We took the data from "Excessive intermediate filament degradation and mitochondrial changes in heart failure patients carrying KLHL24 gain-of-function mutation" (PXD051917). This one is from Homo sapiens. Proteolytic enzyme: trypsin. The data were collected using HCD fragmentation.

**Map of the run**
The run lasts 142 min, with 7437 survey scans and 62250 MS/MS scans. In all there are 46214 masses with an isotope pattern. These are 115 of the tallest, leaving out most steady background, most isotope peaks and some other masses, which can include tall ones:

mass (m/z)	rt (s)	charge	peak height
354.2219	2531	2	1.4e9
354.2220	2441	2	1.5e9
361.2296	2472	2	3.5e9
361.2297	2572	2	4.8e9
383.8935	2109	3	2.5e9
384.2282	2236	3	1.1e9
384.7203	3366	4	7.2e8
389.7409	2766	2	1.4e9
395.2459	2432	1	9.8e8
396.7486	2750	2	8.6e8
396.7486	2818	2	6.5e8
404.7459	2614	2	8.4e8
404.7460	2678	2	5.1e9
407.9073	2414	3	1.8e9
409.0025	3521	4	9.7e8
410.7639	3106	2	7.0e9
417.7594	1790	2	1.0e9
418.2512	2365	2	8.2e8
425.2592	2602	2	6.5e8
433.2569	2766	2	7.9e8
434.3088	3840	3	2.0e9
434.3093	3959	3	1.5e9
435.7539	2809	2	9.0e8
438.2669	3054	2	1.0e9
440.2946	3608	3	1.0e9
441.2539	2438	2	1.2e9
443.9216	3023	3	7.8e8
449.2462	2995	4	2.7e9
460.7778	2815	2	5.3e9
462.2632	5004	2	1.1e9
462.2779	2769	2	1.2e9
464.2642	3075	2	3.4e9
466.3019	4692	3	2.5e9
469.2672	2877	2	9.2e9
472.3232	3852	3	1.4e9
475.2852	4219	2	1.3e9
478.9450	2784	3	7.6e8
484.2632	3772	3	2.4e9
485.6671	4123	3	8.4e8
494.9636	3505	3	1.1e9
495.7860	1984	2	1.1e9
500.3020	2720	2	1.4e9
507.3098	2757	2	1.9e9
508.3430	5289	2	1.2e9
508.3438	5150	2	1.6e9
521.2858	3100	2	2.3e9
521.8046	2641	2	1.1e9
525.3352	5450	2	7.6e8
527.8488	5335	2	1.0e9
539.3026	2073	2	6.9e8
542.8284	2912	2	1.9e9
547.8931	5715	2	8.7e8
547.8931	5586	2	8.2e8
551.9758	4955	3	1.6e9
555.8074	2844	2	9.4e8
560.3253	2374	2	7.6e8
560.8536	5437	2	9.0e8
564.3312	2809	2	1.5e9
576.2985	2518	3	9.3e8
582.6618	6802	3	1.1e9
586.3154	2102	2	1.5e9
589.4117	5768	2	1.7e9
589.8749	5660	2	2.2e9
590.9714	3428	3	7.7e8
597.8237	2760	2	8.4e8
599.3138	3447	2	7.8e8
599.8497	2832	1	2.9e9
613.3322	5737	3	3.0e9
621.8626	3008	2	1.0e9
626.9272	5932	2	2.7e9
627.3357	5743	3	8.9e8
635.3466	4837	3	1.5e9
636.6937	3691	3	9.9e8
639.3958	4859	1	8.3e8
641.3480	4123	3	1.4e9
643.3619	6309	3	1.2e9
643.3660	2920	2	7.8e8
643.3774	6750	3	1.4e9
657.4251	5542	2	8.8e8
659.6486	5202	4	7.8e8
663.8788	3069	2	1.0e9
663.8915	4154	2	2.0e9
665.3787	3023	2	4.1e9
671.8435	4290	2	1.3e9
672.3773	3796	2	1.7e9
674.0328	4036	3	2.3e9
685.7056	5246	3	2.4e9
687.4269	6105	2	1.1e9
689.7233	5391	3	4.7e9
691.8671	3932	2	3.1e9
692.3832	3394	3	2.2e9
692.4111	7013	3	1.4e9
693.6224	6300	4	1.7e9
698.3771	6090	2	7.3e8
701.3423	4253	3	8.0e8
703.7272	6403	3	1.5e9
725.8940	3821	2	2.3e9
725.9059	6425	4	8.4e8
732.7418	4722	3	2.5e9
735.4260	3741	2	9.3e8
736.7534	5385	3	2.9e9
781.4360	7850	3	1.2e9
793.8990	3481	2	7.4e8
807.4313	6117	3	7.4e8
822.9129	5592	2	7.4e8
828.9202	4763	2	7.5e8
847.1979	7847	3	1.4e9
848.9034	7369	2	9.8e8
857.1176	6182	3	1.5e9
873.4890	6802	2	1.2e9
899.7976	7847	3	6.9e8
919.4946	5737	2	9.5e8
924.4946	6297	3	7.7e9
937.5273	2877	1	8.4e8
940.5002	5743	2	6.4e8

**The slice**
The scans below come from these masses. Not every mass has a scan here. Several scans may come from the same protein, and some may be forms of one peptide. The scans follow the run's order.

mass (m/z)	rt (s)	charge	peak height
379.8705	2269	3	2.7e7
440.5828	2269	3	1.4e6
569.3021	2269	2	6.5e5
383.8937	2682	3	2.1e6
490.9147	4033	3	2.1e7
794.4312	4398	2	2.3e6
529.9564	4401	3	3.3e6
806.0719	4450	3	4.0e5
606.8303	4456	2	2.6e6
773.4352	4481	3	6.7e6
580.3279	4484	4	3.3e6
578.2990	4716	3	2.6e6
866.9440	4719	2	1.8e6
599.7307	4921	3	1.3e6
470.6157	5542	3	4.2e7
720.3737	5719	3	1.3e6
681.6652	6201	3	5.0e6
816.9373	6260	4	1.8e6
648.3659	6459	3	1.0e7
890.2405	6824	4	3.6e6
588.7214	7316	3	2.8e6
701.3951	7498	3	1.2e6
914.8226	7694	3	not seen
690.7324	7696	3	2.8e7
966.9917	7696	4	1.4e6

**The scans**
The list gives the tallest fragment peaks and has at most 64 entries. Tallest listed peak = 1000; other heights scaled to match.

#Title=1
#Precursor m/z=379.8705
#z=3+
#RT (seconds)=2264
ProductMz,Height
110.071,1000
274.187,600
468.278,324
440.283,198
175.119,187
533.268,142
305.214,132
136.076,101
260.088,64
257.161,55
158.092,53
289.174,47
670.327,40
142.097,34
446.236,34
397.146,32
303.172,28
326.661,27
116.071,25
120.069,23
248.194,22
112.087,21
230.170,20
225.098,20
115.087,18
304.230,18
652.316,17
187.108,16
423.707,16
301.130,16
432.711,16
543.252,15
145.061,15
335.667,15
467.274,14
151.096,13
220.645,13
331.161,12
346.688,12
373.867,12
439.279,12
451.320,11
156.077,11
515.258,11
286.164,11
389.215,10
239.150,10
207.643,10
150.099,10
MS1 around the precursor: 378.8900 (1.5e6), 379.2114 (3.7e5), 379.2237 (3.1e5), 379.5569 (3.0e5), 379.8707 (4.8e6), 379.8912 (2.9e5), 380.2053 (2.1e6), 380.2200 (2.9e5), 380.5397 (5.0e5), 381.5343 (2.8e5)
Peak assignments: 110.071 imm(H), 112.087 imm(R-NH3), 136.076 imm(Y), 145.061 internal SG, 158.092 y1-NH3, 175.119 y1, 225.098 internal HS, 257.161 y2-NH3, 260.088 internal SGD, 274.187 y2, 303.172 b2++, 305.214 tag ion, 326.661 y6-H2O++, 335.667 y6++, 346.688 b3++, 373.867 p-H2O+++, 389.215 y3, 397.146 internal HSGD, 423.707 b5-H2O++, 432.711 b5++, 440.283 a1, 446.236 y4, 468.278 b1, 515.258 y5-H2O, 533.268 y5, 652.316 y6-H2O, 670.327 y6
Plausible peptides:
  [TMTpro]-YHSGDVR - confident
Source protein: Prostaglandin F2 receptor negative regulator (PTGFRN, Q9P2B2)

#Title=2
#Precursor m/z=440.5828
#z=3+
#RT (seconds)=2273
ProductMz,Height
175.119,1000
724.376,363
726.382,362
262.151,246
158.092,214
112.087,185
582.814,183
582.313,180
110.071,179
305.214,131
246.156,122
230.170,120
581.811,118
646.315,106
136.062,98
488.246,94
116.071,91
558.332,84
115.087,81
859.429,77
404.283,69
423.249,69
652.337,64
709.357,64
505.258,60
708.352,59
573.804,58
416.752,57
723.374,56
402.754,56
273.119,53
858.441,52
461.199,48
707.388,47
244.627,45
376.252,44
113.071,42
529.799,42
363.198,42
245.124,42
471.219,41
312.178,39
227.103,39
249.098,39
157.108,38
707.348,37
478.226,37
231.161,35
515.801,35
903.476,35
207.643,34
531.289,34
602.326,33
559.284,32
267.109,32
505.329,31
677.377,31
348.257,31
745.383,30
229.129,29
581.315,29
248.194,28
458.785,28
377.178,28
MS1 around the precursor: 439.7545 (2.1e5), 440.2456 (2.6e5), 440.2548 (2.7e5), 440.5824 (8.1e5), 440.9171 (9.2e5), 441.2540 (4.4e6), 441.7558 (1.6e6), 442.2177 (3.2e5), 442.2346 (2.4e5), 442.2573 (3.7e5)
Peak assignments: 112.087 imm(R-NH3), 157.108 y1-H2O, 158.092 y1-NH3, 175.119 y1, 231.161 b1++, 244.627 y4++, 245.124 y2-NH3, 262.151 y2, 305.214 tag ion, 416.752 b5++, 471.219 y4-NH3, 488.246 y4, 529.799 b7++, 558.332 b2-NH3, 559.284 y5, 646.315 y6, 745.383 y7, 859.429 y8
Plausible peptides:
  [TMTpro]-RNVSAPESR - confident
Source protein: Large ribosomal subunit protein mL44 (MRPL44, Q9H9J2)

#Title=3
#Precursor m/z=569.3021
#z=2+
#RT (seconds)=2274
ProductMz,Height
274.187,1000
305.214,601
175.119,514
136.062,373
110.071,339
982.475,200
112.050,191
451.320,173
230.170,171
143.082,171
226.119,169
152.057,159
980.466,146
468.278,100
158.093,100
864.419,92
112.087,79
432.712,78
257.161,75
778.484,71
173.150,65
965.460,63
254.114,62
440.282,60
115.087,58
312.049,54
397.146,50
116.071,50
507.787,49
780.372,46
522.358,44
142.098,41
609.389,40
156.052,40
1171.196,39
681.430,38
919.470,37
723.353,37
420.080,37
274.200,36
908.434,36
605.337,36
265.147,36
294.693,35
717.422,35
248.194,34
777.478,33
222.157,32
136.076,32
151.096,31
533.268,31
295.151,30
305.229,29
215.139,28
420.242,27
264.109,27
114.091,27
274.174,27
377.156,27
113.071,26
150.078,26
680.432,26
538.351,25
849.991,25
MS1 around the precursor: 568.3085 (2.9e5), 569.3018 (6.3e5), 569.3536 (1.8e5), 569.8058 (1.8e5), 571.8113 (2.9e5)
Same neutral mass as scan 1, at another charge and at about the same time. Recurring here: scan 1's b1, b5++, y1, y2 and y5.
Peak assignments: 110.071 imm(H), 112.087 imm(R-NH3), 136.076 imm(Y), 158.093 y1-NH3, 175.119 y1, 257.161 y2-NH3, 274.187 y2, 305.214 tag ion, 397.146 internal HSGD, 432.712 b5++, 440.282 a1, 468.278 b1, 533.268 y5, 605.337 b2, 864.419 b5
Plausible peptides:
  [TMTpro]-YHSGDVR - leaning
Source protein: Prostaglandin F2 receptor negative regulator (PTGFRN, Q9P2B2), if the peptide is right

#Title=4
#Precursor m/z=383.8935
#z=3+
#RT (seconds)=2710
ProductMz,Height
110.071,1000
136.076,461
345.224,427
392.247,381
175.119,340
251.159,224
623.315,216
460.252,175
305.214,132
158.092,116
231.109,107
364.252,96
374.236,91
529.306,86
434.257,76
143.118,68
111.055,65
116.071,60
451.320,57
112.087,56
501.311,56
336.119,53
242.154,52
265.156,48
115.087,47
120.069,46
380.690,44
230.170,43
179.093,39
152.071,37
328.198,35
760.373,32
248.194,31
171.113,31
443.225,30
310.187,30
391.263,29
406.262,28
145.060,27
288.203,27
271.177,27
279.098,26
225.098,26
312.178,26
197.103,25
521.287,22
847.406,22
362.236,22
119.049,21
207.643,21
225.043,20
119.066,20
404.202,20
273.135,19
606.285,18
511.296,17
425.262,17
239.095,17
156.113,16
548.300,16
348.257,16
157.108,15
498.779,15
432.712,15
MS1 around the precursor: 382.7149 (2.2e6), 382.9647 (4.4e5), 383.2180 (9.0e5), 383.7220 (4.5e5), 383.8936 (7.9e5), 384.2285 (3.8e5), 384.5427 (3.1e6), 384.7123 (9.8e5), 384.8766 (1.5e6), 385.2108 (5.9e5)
Peak assignments: none
Plausible peptides: unassigned

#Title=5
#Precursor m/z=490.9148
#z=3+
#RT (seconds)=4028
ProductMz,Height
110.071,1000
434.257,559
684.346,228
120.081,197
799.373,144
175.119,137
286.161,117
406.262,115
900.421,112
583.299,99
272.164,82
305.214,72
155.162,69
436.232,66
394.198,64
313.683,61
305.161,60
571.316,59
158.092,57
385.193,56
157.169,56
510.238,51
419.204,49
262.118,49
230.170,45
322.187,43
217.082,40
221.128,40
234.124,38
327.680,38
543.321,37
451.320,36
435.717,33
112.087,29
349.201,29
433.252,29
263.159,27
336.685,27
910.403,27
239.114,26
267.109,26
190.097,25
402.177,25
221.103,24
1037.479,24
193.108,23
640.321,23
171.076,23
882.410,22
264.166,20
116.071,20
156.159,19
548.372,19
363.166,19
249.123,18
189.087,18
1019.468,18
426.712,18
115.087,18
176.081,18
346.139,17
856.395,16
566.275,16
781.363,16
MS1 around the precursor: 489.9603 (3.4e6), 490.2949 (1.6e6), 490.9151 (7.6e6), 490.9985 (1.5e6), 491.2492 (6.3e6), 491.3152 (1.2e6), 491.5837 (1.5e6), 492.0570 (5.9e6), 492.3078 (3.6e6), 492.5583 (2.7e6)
Peak assignments: 110.071 imm(H), 112.087 imm(R-NH3), 120.081 imm(F), 158.092 y1-NH3, 175.119 y1, 189.087 internal TD-CO, 217.082 internal TD, 221.103 internal HT-H2O, 221.128 internal TF-CO, 234.124 internal FN-CO, 239.114 internal HT, 249.123 internal TF, 262.118 internal FN, 286.161 b2++, 305.161 y2-NH3, 305.214 tag ion, 322.187 y2, 327.680 b3-H2O++, 336.685 b3++, 363.166 internal TFN, 385.193 b4-H2O++, 394.198 b4++, 406.262 a1, 419.204 y3-NH3, 434.257 b1, 435.717 b5-H2O++, 436.232 y3, 510.238 y8-H2O++, 543.321 a2, 566.275 y4-NH3, 571.316 b2, 583.299 y4, 684.346 y5, 781.363 y6-H2O, 799.373 y6, 882.410 y7-H2O, 900.421 y7, 1019.468 y8-H2O, 1037.479 y8
Plausible peptides:
  [TMTpro]-EHTDTFNFR - confident
Source protein: Prostaglandin F2 receptor negative regulator (PTGFRN, Q9P2B2)

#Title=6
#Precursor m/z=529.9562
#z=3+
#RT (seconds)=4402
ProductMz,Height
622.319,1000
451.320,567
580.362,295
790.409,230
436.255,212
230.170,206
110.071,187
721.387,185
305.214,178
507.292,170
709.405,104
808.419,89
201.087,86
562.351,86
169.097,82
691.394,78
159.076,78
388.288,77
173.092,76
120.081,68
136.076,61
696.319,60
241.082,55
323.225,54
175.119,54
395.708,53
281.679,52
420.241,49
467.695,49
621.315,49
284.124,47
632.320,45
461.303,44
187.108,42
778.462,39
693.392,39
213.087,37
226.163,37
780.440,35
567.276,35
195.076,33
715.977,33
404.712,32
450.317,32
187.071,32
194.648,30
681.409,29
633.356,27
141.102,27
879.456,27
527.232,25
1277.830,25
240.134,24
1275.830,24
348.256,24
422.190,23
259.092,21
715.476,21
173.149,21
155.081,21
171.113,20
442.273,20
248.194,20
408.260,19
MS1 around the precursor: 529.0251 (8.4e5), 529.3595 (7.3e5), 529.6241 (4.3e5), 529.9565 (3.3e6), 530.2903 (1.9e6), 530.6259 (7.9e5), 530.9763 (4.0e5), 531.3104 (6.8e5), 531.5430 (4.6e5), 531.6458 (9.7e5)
Peak assignments: 159.076 internal SA, 169.097 internal VS-H2O, 173.092 internal AE-CO, 187.071 internal AD, 187.108 internal VS, 201.087 internal AE, 226.163 y1++, 241.082 internal EE-H2O, 259.092 internal EE, 281.679 y2-H2O++, 305.214 tag ion, 408.260 a1, 436.255 b1, 451.320 y1, 507.292 b2, 562.351 y2-H2O, 580.362 y2, 622.319 b3, 691.394 y3-H2O, 693.392 a4, 709.405 y3, 721.387 b4, 780.440 y4, 790.409 b5-H2O, 808.419 b5, 879.456 b6
Plausible peptides:
  [TMTpro]-MADVSAEEK[TMTpro] - confident
Source protein: Ubiquitin-associated domain-containing protein 1 (UBAC1, Q9BSL1)

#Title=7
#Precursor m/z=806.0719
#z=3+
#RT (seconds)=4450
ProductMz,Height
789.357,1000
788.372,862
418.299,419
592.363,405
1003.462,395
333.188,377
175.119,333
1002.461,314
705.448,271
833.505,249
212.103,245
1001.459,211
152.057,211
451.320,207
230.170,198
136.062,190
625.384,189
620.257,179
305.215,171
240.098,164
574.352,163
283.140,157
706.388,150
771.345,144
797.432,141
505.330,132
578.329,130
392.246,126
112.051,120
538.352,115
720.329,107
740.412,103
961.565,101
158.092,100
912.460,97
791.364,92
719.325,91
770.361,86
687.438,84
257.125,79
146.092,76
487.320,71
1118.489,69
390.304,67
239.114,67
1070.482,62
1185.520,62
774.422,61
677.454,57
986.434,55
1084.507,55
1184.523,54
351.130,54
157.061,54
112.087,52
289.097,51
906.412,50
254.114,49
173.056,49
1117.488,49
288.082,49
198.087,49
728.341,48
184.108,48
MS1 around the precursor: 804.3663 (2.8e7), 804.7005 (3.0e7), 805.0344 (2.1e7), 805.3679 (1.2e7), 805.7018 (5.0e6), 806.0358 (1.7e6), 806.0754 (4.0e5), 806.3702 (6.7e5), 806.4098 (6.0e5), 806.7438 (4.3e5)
Peak assignments: 288.082 internal DGD, 305.215 tag ion, 392.246 b1, 451.320 y1, 487.320 b2-H2O, 505.330 b2, 538.352 y2, 574.352 b3-H2O, 592.363 b3, 625.384 y3, 677.454 a4, 687.438 b4-H2O, 705.448 b4, 719.325 y11-H2O++, 740.412 y4, 797.432 y5, 833.505 b5, 912.460 y6, 961.565 b6, 1084.507 y8
Plausible peptides:
  [TMTpro]-SLSLQQQQDGDN[Deamidated]GDSSK[TMTpro] - confident
Source protein: Ubiquitin carboxyl-terminal hydrolase 47 (USP47, Q96K76)

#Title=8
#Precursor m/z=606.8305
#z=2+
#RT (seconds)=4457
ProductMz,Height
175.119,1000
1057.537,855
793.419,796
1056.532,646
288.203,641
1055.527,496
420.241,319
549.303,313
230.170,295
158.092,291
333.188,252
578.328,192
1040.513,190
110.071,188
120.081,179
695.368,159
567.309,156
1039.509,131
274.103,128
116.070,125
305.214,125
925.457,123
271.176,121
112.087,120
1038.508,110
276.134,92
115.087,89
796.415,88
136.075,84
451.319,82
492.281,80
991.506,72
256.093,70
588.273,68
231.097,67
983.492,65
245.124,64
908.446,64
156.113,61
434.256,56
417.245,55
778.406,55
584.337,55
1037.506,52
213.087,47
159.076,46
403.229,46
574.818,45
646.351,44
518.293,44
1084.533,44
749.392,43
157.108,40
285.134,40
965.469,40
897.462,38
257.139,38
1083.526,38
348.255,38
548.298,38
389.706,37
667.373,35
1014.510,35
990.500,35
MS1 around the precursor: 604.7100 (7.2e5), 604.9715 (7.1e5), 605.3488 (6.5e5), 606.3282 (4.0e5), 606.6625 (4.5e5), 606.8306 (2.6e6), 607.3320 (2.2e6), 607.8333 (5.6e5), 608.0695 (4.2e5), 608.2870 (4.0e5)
Peak assignments: 112.087 imm(R-NH3), 120.081 imm(F), 157.108 y1-H2O, 158.092 y1-NH3, 175.119 y1, 213.087 internal TE-H2O, 231.097 internal TE, 271.176 y2-NH3, 276.134 internal FQ, 288.203 y2, 305.214 tag ion, 417.245 y3, 420.241 b1, 518.293 y4, 549.303 b2-H2O, 567.309 b2, 646.351 y5, 667.373 a3, 695.368 b3, 778.406 b4-H2O, 793.419 y6, 796.415 b4, 897.462 a5, 925.457 b5
Plausible peptides:
  [TMTpro]-DFQTELR - confident
Source protein: Ubiquitin-associated domain-containing protein 1 (UBAC1, Q9BSL1)

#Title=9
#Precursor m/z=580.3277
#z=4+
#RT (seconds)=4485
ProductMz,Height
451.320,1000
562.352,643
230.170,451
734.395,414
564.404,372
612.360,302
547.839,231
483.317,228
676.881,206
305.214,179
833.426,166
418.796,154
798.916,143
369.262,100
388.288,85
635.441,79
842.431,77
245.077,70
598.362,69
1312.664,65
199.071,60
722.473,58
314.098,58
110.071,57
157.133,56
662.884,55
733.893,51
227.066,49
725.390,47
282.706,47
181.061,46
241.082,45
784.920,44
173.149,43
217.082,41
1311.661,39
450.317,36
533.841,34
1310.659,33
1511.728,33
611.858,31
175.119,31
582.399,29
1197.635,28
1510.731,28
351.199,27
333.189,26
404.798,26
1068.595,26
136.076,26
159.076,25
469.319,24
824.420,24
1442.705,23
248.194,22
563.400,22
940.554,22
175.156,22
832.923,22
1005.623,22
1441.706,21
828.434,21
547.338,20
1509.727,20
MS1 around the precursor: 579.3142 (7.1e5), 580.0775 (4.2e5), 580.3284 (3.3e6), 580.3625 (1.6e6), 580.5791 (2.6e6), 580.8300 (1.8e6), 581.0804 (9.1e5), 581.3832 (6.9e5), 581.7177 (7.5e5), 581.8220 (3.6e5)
Peak assignments: 159.076 internal SA, 199.071 internal ES-H2O, 217.082 internal ES, 227.066 internal ED-H2O, 245.077 internal ED, 282.706 y2++, 305.214 tag ion, 369.262 b1++, 418.796 b2++, 451.320 y1, 483.317 b3++, 547.839 b4++, 564.404 y2, 612.360 b5++, 635.441 y3, 676.881 b6++, 722.473 y4, 725.390 b7-H2O++, 734.395 b7++, 798.916 b8++, 833.426 b9-H2O++, 842.431 b9++
Plausible peptides:
  [TMTpro]-K[TMTpro]VEEEEDESALK[TMTpro] - confident
Source protein: DNA replication licensing factor MCM6 (MCM6, Q14566)

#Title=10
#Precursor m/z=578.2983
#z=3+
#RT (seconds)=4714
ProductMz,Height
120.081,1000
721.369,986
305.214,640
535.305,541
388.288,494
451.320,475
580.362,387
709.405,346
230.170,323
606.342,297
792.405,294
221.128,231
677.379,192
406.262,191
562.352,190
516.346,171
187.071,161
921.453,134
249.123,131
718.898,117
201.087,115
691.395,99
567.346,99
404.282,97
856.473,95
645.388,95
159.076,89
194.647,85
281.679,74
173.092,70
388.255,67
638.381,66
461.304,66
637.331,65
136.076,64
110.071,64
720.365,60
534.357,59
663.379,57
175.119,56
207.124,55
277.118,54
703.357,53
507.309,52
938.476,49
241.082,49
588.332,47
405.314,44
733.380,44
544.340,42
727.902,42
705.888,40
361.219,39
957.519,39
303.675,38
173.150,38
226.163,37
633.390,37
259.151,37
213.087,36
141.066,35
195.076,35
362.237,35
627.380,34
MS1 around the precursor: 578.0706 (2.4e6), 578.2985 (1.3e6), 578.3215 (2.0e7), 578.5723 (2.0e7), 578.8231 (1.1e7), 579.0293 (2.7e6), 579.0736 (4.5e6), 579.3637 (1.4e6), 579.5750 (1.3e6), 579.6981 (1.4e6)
Peak assignments: 120.081 imm(F), 136.076 imm(Y), 175.119 y1, 305.214 tag ion, 361.219 y3, 404.282 b1, 567.346 b2, 637.331 y5, 638.381 b3
Plausible peptides:
  [TMTpro]-VYASNQEFESVR - tentative
Source protein: Ubiquitin carboxyl-terminal hydrolase 47 (USP47, Q96K76), if the peptide is right

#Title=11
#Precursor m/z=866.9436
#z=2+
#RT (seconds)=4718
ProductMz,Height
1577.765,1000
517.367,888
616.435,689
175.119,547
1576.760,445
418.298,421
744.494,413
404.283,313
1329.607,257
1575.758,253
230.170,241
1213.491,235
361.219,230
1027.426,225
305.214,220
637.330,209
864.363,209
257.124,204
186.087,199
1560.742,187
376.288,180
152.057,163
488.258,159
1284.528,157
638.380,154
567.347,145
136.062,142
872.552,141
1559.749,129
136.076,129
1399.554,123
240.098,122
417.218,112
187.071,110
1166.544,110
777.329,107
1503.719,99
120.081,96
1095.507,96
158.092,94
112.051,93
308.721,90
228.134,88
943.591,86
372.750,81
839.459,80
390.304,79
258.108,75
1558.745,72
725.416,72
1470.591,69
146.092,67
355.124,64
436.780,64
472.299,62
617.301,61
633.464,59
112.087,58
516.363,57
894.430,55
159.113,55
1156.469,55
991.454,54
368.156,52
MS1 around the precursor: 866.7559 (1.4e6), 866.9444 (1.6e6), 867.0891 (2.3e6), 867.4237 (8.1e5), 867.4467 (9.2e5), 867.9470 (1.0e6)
Peak assignments: 112.087 imm(R-NH3), 120.081 imm(F), 136.076 imm(Y), 158.092 y1-NH3, 175.119 y1, 305.214 tag ion, 361.219 y3, 376.288 a1, 404.283 b1, 567.347 b2, 637.330 y5, 638.380 b3, 725.416 b4, 839.459 b5, 894.430 y7, 991.454 y8-NH3, 1095.507 y9, 1166.544 y10, 1329.607 y11
Plausible peptides:
  [TMTpro]-VYASNQEFESVR - confident
Source protein: Ubiquitin carboxyl-terminal hydrolase 47 (USP47, Q96K76)

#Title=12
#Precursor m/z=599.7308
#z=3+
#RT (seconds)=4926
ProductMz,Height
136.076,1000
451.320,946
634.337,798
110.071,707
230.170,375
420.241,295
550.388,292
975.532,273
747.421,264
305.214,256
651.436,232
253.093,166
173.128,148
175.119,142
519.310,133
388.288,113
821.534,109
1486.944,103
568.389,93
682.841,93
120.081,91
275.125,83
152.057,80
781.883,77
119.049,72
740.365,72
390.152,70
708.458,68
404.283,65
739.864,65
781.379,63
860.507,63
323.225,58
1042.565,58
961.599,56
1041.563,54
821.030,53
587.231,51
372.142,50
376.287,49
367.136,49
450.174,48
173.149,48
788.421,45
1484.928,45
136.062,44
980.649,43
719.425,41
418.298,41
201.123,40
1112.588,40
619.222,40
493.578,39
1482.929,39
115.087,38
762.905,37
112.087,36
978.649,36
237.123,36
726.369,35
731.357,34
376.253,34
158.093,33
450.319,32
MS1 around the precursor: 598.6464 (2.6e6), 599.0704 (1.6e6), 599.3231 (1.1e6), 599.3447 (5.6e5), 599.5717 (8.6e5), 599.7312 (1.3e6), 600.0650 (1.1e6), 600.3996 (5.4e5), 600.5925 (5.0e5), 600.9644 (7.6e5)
Peak assignments: 305.214 tag ion, 376.287 a1, 404.283 b1, 451.320 y1, 651.436 y3, 708.458 y4, 961.599 y7
Plausible peptides:
  [TMTpro]-VK[TMTpro]GPVGSLK[TMTpro] - confident
Source protein: Ubiquitin carboxyl-terminal hydrolase 47 (USP47, Q96K76)

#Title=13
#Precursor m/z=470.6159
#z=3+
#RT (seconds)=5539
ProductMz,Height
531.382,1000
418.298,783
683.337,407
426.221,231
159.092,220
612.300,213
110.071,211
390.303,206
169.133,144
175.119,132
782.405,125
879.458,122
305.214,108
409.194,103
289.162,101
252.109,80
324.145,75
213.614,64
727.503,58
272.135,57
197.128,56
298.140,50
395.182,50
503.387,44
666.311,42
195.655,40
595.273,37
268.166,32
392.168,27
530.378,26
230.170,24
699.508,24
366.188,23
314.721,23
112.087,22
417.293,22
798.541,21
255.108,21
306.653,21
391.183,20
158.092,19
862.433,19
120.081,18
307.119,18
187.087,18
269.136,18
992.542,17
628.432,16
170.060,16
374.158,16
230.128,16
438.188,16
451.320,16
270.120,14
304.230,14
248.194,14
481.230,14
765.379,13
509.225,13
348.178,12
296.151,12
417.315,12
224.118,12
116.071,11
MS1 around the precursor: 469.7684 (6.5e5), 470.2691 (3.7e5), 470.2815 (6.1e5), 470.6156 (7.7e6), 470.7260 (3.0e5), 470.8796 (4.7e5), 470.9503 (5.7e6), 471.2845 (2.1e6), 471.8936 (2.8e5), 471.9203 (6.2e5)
Peak assignments: 110.071 imm(H), 112.087 imm(R-NH3), 158.092 y1-NH3, 159.092 imm(W), 169.133 internal PV-CO, 175.119 y1, 197.128 internal PV, 213.614 y3++, 252.109 internal HN, 268.166 internal PVA, 272.135 y2-NH3, 289.162 y2, 296.151 internal WH-CO, 298.140 y4-NH3++, 305.214 tag ion, 306.653 y4++, 324.145 internal WH, 390.303 a1, 395.182 internal AWH, 409.194 y3-NH3, 418.298 b1, 426.221 y3, 438.188 internal WHN, 503.387 a2, 509.225 internal AWHN, 531.382 b2, 595.273 y4-NH3, 612.300 y4, 628.432 b3, 666.311 y5-NH3, 683.337 y5, 699.508 a4, 727.503 b4, 765.379 y6-NH3, 782.405 y6, 798.541 b5, 862.433 y7-NH3, 879.458 y7, 992.542 y8
Plausible peptides:
  [TMTpro]-ILPVAWHNR - confident
Source protein: Lactadherin (MFGE8, Q08431)

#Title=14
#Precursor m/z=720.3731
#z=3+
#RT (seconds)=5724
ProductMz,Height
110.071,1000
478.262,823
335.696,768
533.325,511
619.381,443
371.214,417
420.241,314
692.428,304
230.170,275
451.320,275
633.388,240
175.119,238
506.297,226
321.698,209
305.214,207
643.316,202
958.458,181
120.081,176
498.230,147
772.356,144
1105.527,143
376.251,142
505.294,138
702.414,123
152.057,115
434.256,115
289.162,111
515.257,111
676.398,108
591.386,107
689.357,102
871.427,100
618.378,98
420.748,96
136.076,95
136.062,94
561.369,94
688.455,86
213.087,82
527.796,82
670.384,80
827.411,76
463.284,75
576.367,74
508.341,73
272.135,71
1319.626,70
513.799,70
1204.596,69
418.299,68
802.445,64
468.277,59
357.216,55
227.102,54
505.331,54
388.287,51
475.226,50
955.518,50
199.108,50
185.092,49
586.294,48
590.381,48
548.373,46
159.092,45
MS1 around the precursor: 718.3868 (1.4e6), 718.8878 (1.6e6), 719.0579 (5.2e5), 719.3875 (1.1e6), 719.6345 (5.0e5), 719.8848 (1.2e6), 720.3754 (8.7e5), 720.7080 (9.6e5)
Peak assignments: 110.071 imm(H), 120.081 imm(F), 175.119 y1, 199.108 internal PE-CO, 227.102 internal PE, 272.135 y2-NH3, 289.162 y2, 305.214 tag ion, 335.696 b3++, 371.214 b4++, 420.241 b1, 420.748 b5++, 478.262 b6++, 498.230 y4-NH3, 505.331 a2, 515.257 y4, 527.796 b7++, 533.325 b2, 586.294 y5, 643.316 y6, 670.384 b3, 772.356 y7, 871.427 y8, 955.518 b6, 958.458 y9, 1105.527 y10, 1204.596 y11, 1319.626 y12
Plausible peptides:
  [TMTpro]-DLHAVDVFSVEGAPENR - confident
Source protein: Zinc finger protein 618 (ZNF618, Q5T7W0)

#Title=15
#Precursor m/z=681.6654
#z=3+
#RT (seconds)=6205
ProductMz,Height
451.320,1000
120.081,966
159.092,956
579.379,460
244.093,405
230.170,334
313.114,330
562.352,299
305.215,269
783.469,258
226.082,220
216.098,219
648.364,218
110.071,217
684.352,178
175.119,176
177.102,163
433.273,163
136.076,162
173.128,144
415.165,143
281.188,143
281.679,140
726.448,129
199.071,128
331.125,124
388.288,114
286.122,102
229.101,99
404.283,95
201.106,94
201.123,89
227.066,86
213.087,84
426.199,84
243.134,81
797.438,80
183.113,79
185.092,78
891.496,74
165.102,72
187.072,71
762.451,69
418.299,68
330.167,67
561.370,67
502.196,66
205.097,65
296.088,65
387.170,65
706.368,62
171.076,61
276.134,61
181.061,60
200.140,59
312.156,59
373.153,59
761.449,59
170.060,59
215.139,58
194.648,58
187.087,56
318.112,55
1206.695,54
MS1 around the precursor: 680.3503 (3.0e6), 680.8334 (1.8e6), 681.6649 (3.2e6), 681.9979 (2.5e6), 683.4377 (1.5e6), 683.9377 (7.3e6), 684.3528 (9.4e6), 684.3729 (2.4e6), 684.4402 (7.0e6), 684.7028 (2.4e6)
Peak assignments: 120.081 imm(F), 159.092 imm(W), 173.128 internal SL-CO, 177.102 internal GF-CO, 183.113 internal SL-H2O, 185.092 internal SP, 187.072 internal GE, 201.106 internal PM-CO, 201.123 internal SL, 205.097 internal GF, 215.139 internal LE-CO, 216.098 a2, 226.082 b2-H2O, 227.066 b2-NH3, 229.101 internal PM, 243.134 internal LE, 244.093 b2, 276.134 internal FQ, 281.679 y2-NH3++, 286.122 internal PMG, 305.215 tag ion, 312.156 internal ESL-H2O, 313.114 b3-H2O, 318.112 internal MGE, 330.167 internal ESL, 331.125 b3, 373.153 internal GEW, 415.165 internal PMGE, 426.199 b4-H2O, 451.320 y1, 561.370 y2-H2O, 562.352 y2-NH3, 579.379 y2, 726.448 y3, 783.469 y4
Plausible peptides:
  NESLESPMGEWGFQK[TMTpro] - fairly confident
Source protein: Starch-binding domain-containing protein 1 (STBD1, O95210)

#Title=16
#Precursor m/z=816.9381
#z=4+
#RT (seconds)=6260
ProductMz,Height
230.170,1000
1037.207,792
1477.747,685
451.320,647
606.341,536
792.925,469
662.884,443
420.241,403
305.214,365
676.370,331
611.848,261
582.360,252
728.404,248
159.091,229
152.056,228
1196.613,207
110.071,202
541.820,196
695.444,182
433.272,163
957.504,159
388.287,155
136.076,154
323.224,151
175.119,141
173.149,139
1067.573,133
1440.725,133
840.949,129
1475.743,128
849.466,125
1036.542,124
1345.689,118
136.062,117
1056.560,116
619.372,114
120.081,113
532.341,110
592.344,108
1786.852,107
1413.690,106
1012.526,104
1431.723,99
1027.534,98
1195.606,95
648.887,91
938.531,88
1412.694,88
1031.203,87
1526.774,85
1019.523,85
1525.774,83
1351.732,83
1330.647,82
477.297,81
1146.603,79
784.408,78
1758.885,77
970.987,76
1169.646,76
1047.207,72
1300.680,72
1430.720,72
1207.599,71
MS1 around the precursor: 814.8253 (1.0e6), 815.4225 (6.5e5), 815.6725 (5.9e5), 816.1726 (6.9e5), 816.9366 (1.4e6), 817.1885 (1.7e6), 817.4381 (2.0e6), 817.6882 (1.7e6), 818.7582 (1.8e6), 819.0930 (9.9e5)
Peak assignments: 305.214 tag ion, 420.241 b1, 451.320 y1, 477.297 b3++, 541.820 b4++, 582.360 y2, 606.341 b5++, 611.848 y7++, 662.884 b6++, 676.370 y8++, 695.444 y3, 728.404 b7++, 784.408 y10++, 792.925 b8++, 840.949 y11++, 849.466 b9++, 938.531 y5, 957.504 b11++, 970.987 y13++, 1027.534 y14++, 1351.732 y8
Plausible peptides:
  [TMTpro]-DK[TMTpro]TEELMELTDEQRNELMK[TMTpro] - confident
Source protein: Ubiquitin carboxyl-terminal hydrolase 47 (USP47, Q96K76)

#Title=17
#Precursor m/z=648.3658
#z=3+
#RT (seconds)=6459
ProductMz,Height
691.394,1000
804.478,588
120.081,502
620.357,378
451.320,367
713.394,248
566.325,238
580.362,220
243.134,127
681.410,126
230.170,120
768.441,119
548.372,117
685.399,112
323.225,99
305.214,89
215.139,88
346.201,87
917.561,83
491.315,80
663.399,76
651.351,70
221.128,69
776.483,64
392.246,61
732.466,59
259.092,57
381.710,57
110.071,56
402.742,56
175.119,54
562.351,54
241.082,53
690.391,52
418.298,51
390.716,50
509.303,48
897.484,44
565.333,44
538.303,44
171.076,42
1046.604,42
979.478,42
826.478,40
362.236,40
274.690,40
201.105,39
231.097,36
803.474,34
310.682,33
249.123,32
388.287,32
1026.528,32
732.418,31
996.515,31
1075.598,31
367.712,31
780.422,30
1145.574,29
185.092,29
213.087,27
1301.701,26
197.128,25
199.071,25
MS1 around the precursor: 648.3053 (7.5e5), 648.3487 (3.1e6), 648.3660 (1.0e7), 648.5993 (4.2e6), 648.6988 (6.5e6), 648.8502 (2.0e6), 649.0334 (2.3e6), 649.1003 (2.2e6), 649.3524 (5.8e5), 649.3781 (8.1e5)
Peak assignments: 213.087 internal TE-H2O, 215.139 internal LE-CO, 231.097 internal TE, 241.082 internal EE-H2O, 243.134 internal LE, 259.092 internal EE, 305.214 tag ion, 392.246 b1, 451.320 y1, 491.315 b2, 562.351 y2-H2O, 580.362 y2, 620.357 b3, 663.399 y3-H2O, 681.410 y3, 691.394 b4, 768.441 y4, 776.483 a5, 804.478 b5, 897.484 y5, 917.561 b6, 1026.528 y6, 1046.604 b7
Plausible peptides:
  [TMTpro]-SVEAILEESTEK[TMTpro] - confident
Source protein: Ubiquitin carboxyl-terminal hydrolase 47 (USP47, Q96K76)

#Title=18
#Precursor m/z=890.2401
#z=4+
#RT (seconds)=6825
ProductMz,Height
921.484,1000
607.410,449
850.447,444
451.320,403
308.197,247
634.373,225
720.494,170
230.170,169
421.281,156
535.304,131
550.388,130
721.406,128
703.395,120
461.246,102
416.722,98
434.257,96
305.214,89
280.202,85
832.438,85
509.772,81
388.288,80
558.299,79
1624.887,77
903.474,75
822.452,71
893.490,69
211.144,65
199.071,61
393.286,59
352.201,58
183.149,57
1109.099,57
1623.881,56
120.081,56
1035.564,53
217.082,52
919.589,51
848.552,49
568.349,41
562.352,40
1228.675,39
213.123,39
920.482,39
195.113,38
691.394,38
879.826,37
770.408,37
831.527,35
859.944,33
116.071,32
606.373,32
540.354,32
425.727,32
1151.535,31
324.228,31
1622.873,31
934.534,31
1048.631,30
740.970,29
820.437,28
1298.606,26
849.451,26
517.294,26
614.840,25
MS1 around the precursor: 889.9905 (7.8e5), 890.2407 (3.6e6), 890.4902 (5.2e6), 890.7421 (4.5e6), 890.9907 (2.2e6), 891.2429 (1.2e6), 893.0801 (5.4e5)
Peak assignments: 120.081 imm(F), 183.149 internal PL-CO, 195.113 internal PP, 199.071 internal SE-H2O, 211.144 internal PL, 217.082 internal SE, 305.214 tag ion, 308.197 internal PPL, 324.228 internal PLL, 421.281 internal PPLL, 434.257 b1, 451.320 y1, 517.294 b2-H2O, 535.304 b2, 550.388 y2, 562.352 internal EK[TMTpro], 568.349 internal PPLLF, 606.373 a3, 607.410 y3, 634.373 b3, 691.394 internal EEK[TMTpro], 703.395 b4-H2O, 720.494 y4, 721.406 b4, 740.970 y8++, 820.437 internal EEEK[TMTpro], 822.452 a5, 831.527 y5-NH3, 832.438 b5-H2O, 848.552 y5, 850.447 b5, 879.826 y18+++, 893.490 a6, 903.474 b6-H2O, 919.589 y6, 921.484 b6, 934.534 y11++, 1035.564 y13++, 1048.631 y7, 1109.099 y14++, 1228.675 b9
Plausible peptides:
  [TMTpro]-ETVSEAPPLLFSDEEEK[TMTpro]EAQLGVK[TMTpro] - confident
Source protein: WASH complex subunit 2C (WASHC2C, Q9Y4E1) (or a close relative)

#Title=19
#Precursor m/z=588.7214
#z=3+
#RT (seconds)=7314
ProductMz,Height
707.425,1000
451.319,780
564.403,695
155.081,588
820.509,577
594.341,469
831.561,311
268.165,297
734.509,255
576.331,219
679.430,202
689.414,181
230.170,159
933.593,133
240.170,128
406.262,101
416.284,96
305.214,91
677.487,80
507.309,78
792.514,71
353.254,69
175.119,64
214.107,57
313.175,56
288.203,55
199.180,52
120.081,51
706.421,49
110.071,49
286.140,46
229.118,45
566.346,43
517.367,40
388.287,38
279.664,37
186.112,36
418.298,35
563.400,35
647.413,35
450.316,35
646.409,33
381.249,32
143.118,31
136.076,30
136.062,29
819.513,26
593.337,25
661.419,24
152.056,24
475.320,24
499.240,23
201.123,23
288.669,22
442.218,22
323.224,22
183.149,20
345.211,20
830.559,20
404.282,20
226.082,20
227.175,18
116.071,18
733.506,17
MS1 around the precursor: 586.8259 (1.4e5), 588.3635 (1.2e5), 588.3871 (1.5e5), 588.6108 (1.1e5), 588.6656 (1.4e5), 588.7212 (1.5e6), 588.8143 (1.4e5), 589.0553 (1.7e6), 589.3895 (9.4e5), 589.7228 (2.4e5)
Peak assignments: 155.081 internal PG, 199.180 internal LI-CO, 201.123 internal SL, 227.175 internal LI, 268.165 internal LPG, 305.214 tag ion, 381.249 internal ILPG, 406.262 b1, 416.284 y5++, 451.319 y1, 507.309 b2, 564.403 y2, 566.346 a3, 576.331 b3-H2O, 594.341 b3, 677.487 y3, 679.430 a4, 689.414 b4-H2O, 707.425 b4, 734.509 y4, 792.514 a5, 820.509 b5, 831.561 y5, 933.593 b6
Plausible peptides:
  [TMTpro]-TTSLILPGIIK[TMTpro] - confident
Source protein: Guanylate cyclase soluble subunit alpha-1 (GUCY1A1, Q02108)

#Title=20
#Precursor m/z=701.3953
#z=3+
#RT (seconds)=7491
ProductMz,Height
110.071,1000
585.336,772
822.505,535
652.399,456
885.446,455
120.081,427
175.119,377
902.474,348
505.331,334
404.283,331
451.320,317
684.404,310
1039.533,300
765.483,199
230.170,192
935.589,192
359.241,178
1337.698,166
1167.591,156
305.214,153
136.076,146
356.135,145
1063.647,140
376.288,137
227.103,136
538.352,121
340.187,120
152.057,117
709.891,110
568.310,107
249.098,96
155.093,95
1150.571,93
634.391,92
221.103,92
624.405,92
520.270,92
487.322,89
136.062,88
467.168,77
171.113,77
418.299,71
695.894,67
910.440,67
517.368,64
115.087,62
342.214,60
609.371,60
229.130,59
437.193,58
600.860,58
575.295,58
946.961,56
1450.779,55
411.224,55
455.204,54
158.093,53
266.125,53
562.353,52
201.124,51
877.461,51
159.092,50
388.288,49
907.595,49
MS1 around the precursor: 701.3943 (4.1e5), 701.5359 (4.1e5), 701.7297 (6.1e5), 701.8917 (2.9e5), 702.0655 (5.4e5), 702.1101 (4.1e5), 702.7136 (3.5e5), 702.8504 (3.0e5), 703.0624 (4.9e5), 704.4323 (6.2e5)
Peak assignments: 110.071 imm(H), 120.081 imm(F), 158.093 y1-NH3, 159.092 imm(W), 171.113 internal LG, 175.119 y1, 227.103 internal PE, 229.130 y2-NH3, 266.125 internal QH, 305.214 tag ion, 340.187 internal PEL, 342.214 y3-NH3, 356.135 internal HW[Dioxidation], 359.241 y3, 376.288 a1, 404.283 b1, 411.224 internal PELA, 455.204 internal HW[Dioxidation]V, 487.322 b2-H2O, 505.331 b2, 520.270 y8++, 568.310 y5-NH3, 575.295 y9-H2O++, 585.336 y5, 600.860 b8++, 624.405 a3, 634.391 b3-H2O, 652.399 b3, 684.404 y6, 709.891 b9++, 765.483 b4, 822.505 b5, 885.446 y7-NH3, 902.474 y7, 907.595 a6, 935.589 b6, 1039.533 y8, 1063.647 b7, 1150.571 y9-NH3, 1167.591 y9, 1337.698 y11, 1450.779 y12
Plausible peptides:
  [TMTpro]-VTFLGLQHW[Dioxidation]VPELAR - fairly confident
Source protein: Lactadherin (MFGE8, Q08431)

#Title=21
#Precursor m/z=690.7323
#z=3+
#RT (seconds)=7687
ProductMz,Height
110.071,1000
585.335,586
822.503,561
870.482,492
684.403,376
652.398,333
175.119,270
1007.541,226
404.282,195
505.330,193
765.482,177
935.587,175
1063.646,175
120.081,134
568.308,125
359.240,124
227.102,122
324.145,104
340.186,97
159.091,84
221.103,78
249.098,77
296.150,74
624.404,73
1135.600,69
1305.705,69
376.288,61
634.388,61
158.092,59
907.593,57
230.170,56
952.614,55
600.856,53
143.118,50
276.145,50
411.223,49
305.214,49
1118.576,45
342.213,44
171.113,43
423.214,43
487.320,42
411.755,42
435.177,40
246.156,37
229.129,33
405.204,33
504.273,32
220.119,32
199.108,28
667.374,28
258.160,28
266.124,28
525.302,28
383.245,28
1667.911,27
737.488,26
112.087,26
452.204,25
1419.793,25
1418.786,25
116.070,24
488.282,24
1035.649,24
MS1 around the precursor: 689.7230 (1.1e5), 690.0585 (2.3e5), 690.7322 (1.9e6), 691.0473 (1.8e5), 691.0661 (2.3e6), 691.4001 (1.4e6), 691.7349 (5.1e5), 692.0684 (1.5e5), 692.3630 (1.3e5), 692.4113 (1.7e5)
Compared with scan 20, this peptide measures about 31.99 Da lighter. The peaks in common include scan 20's b5, b6, b7, b8++, y1, y3, y5 and y6. Shifted by that mass, divided by the ion's charge: that scan's y7 to 870.482, y8 to 1007.541, y8++ to 504.273, y9 to 1135.600, y11 to 1305.705.
Peak assignments: 110.071 imm(H), 112.087 imm(R-NH3), 120.081 imm(F), 143.118 internal LG-CO, 158.092 y1-NH3, 159.091 imm(W), 171.113 internal LG, 175.119 y1, 199.108 internal PE-CO, 227.102 internal PE, 229.129 y2-NH3, 246.156 y2, 266.124 internal QH, 296.150 internal HW-CO, 305.214 tag ion, 324.145 internal HW, 340.186 internal PEL, 342.213 y3-NH3, 359.240 y3, 376.288 a1, 404.282 b1, 411.223 internal PELA, 423.214 internal HWV, 452.204 internal QHW, 487.320 b2-H2O, 488.282 y4, 504.273 y8++, 505.330 b2, 568.308 y9++, 585.335 y5, 600.856 b8++, 624.404 a3, 634.388 b3-H2O, 652.398 b3, 667.374 y6-NH3, 684.403 y6, 737.488 a4, 765.482 b4, 822.503 b5, 870.482 y7, 907.593 a6, 935.587 b6, 1007.541 y8, 1035.649 a7, 1063.646 b7, 1118.576 y9-NH3, 1135.600 y9, 1305.705 y11, 1418.786 y12, 1419.793 y12 13C
Plausible peptides:
  [TMTpro]-VTFLGLQHWVPELAR - confident
Source protein: Lactadherin (MFGE8, Q08431)

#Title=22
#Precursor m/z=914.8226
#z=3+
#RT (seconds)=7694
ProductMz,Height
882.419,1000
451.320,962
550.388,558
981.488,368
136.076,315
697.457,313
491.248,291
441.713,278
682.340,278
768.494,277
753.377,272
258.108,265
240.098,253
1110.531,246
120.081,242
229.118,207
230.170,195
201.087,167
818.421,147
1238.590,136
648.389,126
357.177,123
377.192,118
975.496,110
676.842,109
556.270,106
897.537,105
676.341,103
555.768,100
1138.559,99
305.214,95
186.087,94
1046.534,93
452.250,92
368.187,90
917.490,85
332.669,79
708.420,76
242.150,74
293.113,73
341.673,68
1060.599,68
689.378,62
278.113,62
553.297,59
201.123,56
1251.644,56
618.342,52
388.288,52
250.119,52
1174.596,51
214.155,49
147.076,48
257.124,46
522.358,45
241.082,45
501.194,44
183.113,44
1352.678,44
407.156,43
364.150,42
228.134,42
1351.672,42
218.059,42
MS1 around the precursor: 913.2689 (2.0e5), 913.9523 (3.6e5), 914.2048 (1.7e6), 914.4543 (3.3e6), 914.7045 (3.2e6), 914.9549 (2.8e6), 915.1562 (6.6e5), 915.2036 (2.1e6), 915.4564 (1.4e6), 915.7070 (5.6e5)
Peak assignments: 136.076 imm(Y), 305.214 tag ion, 451.320 y1, 522.358 y2, 648.389 b3, 708.420 y4, 975.496 b6, 1138.559 b7, 1251.644 b8
Plausible peptides:
  [TMTpro]-TELPDDYIQEVIWQGEAK[TMTpro] - fairly confident
Source protein: Zinc finger protein 618 (ZNF618, Q5T7W0)
Probably mixed in: [TMTpro]-M[Oxidation]TEAEVEQLLAGQEDANGC[Carbamidomethyl]INYEAFVK[TMTpro] (4+, m/z 914.20): 550.388 y2, 553.297 b2, 682.340 b3, 697.457 y3, 753.377 b4, 768.494 y4, 882.419 b5, 897.537 y5, 981.488 b6, 1060.599 y6, 1110.531 b7, 1238.590 b8, 1351.672 b9

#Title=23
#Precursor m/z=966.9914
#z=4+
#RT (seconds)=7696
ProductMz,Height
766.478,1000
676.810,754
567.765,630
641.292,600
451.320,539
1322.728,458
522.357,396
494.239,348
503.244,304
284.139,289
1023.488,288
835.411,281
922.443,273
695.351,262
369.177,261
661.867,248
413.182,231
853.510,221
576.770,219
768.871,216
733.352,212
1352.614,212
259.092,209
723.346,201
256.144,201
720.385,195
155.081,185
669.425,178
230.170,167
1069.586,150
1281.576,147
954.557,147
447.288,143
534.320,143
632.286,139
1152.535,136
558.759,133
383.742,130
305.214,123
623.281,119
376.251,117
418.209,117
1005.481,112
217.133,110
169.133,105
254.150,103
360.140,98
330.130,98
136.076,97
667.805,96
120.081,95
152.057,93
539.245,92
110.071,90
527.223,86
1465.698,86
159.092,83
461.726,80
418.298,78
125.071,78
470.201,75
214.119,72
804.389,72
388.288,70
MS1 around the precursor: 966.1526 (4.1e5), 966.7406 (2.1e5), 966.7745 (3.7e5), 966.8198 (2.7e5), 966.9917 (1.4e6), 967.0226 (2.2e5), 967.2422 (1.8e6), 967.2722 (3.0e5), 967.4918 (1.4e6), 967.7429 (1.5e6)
Peak assignments: 120.081 imm(F), 155.081 internal GP, 159.092 imm(W), 214.119 internal AAA, 254.150 internal GPV, 256.144 internal PW-CO, 259.092 internal EE, 284.139 internal PW, 305.214 tag ion, 330.130 internal EEA, 360.140 internal TEE, 369.177 internal PGVD, 376.251 b1, 383.742 y4++, 413.182 internal PWE, 447.288 b2, 451.320 y1, 470.201 internal PWEG, 522.357 y2, 527.223 internal PWEGG, 534.320 b3, 661.867 y10++, 669.425 y3, 720.385 b5, 766.478 y4, 835.411 b6, 853.510 y5, 922.443 b7, 954.557 y6, 1005.481 b8-H2O, 1023.488 b8, 1069.586 y7, 1152.535 b9, 1281.576 b10, 1322.728 y10, 1352.614 b11, 1465.698 b12
Plausible peptides:
  [TMTpro]-AASGEDSTEEALAAAAAPWEGGPVPGVDTSPFAK[TMTpro] - confident
Source protein: WASH complex subunit 2C (WASHC2C, Q9Y4E1)

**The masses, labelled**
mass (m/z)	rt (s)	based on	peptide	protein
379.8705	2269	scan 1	[TMTpro]-YHSGDVR	PTGFRN
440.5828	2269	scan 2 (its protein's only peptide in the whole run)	[TMTpro]-RNVSAPESR	MRPL44 (rests on one peptide)
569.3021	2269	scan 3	[TMTpro]-YHSGDVR (uncertain)	PTGFRN, if the peptide is right
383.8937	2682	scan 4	unknown	-
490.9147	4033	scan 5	[TMTpro]-EHTDTFNFR	PTGFRN
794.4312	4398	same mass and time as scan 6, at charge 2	[TMTpro]-MADVSAEEK[TMTpro]	UBAC1
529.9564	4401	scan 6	[TMTpro]-MADVSAEEK[TMTpro]	UBAC1
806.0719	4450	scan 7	[TMTpro]-SLSLQQQQDGDN[Deamidated]GDSSK[TMTpro]	USP47
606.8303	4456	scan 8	[TMTpro]-DFQTELR	UBAC1
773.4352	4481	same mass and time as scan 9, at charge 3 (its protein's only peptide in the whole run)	[TMTpro]-K[TMTpro]VEEEEDESALK[TMTpro]	MCM6 (rests on one peptide)
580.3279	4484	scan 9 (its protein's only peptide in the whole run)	[TMTpro]-K[TMTpro]VEEEEDESALK[TMTpro]	MCM6 (rests on one peptide)
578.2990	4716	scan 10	[TMTpro]-VYASNQEFESVR (uncertain)	USP47, if the peptide is right
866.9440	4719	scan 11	[TMTpro]-VYASNQEFESVR	USP47
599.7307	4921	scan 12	[TMTpro]-VK[TMTpro]GPVGSLK[TMTpro]	USP47
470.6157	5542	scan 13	[TMTpro]-ILPVAWHNR	MFGE8
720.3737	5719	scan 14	[TMTpro]-DLHAVDVFSVEGAPENR	ZNF618
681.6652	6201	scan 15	NESLESPMGEWGFQK[TMTpro]	STBD1
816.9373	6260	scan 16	[TMTpro]-DK[TMTpro]TEELMELTDEQRNELMK[TMTpro]	USP47
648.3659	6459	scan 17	[TMTpro]-SVEAILEESTEK[TMTpro]	USP47
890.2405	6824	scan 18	[TMTpro]-ETVSEAPPLLFSDEEEK[TMTpro]EAQLGVK[TMTpro]	WASHC2C (or a close relative)
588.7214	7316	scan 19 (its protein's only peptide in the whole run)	[TMTpro]-TTSLILPGIIK[TMTpro]	GUCY1A1 (rests on one peptide)
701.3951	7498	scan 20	[TMTpro]-VTFLGLQHW[Dioxidation]VPELAR	MFGE8
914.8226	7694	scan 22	[TMTpro]-TELPDDYIQEVIWQGEAK[TMTpro]	ZNF618
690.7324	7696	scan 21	[TMTpro]-VTFLGLQHWVPELAR	MFGE8
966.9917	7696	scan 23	[TMTpro]-AASGEDSTEEALAAAAAPWEGGPVPGVDTSPFAK[TMTpro]	WASHC2C

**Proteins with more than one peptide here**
- Scans 1 and 5: 2 peptides of Prostaglandin F2 receptor negative regulator (PTGFRN, Q9P2B2). These scans cover residues 215-221 and 493-501 of its 879 residues. Scan 3 may belong here too.
- Scans 6 and 8: 2 peptides of Ubiquitin-associated domain-containing protein 1 (UBAC1, Q9BSL1). These scans cover residues 103-111 and 147-153 of its 405 residues.
- Scans 7, 11, 12, 16 and 17: 5 peptides of Ubiquitin carboxyl-terminal hydrolase 47 (USP47, Q96K76). These scans cover residues 859-879, 882-898, 1085-1096 and 1319-1337 of its 1375 residues. Scan 10 may belong here too.
- Scans 13, 20 and 21: 2 peptides of Lactadherin (MFGE8, Q08431). These scans cover residues 93-107 and 369-377 of its 387 residues.
- Scans 14 and 22: 2 peptides of Zinc finger protein 618 (ZNF618, Q5T7W0). These scans cover residues 64-81 and 208-224 of its 954 residues.
- Scans 18 and 23: 2 peptides of WASH complex subunit 2C (WASHC2C, Q9Y4E1). These scans cover residues 717-740 and 1085-1118 of its 1341 residues. 1 of the peptides could also come from a close relative.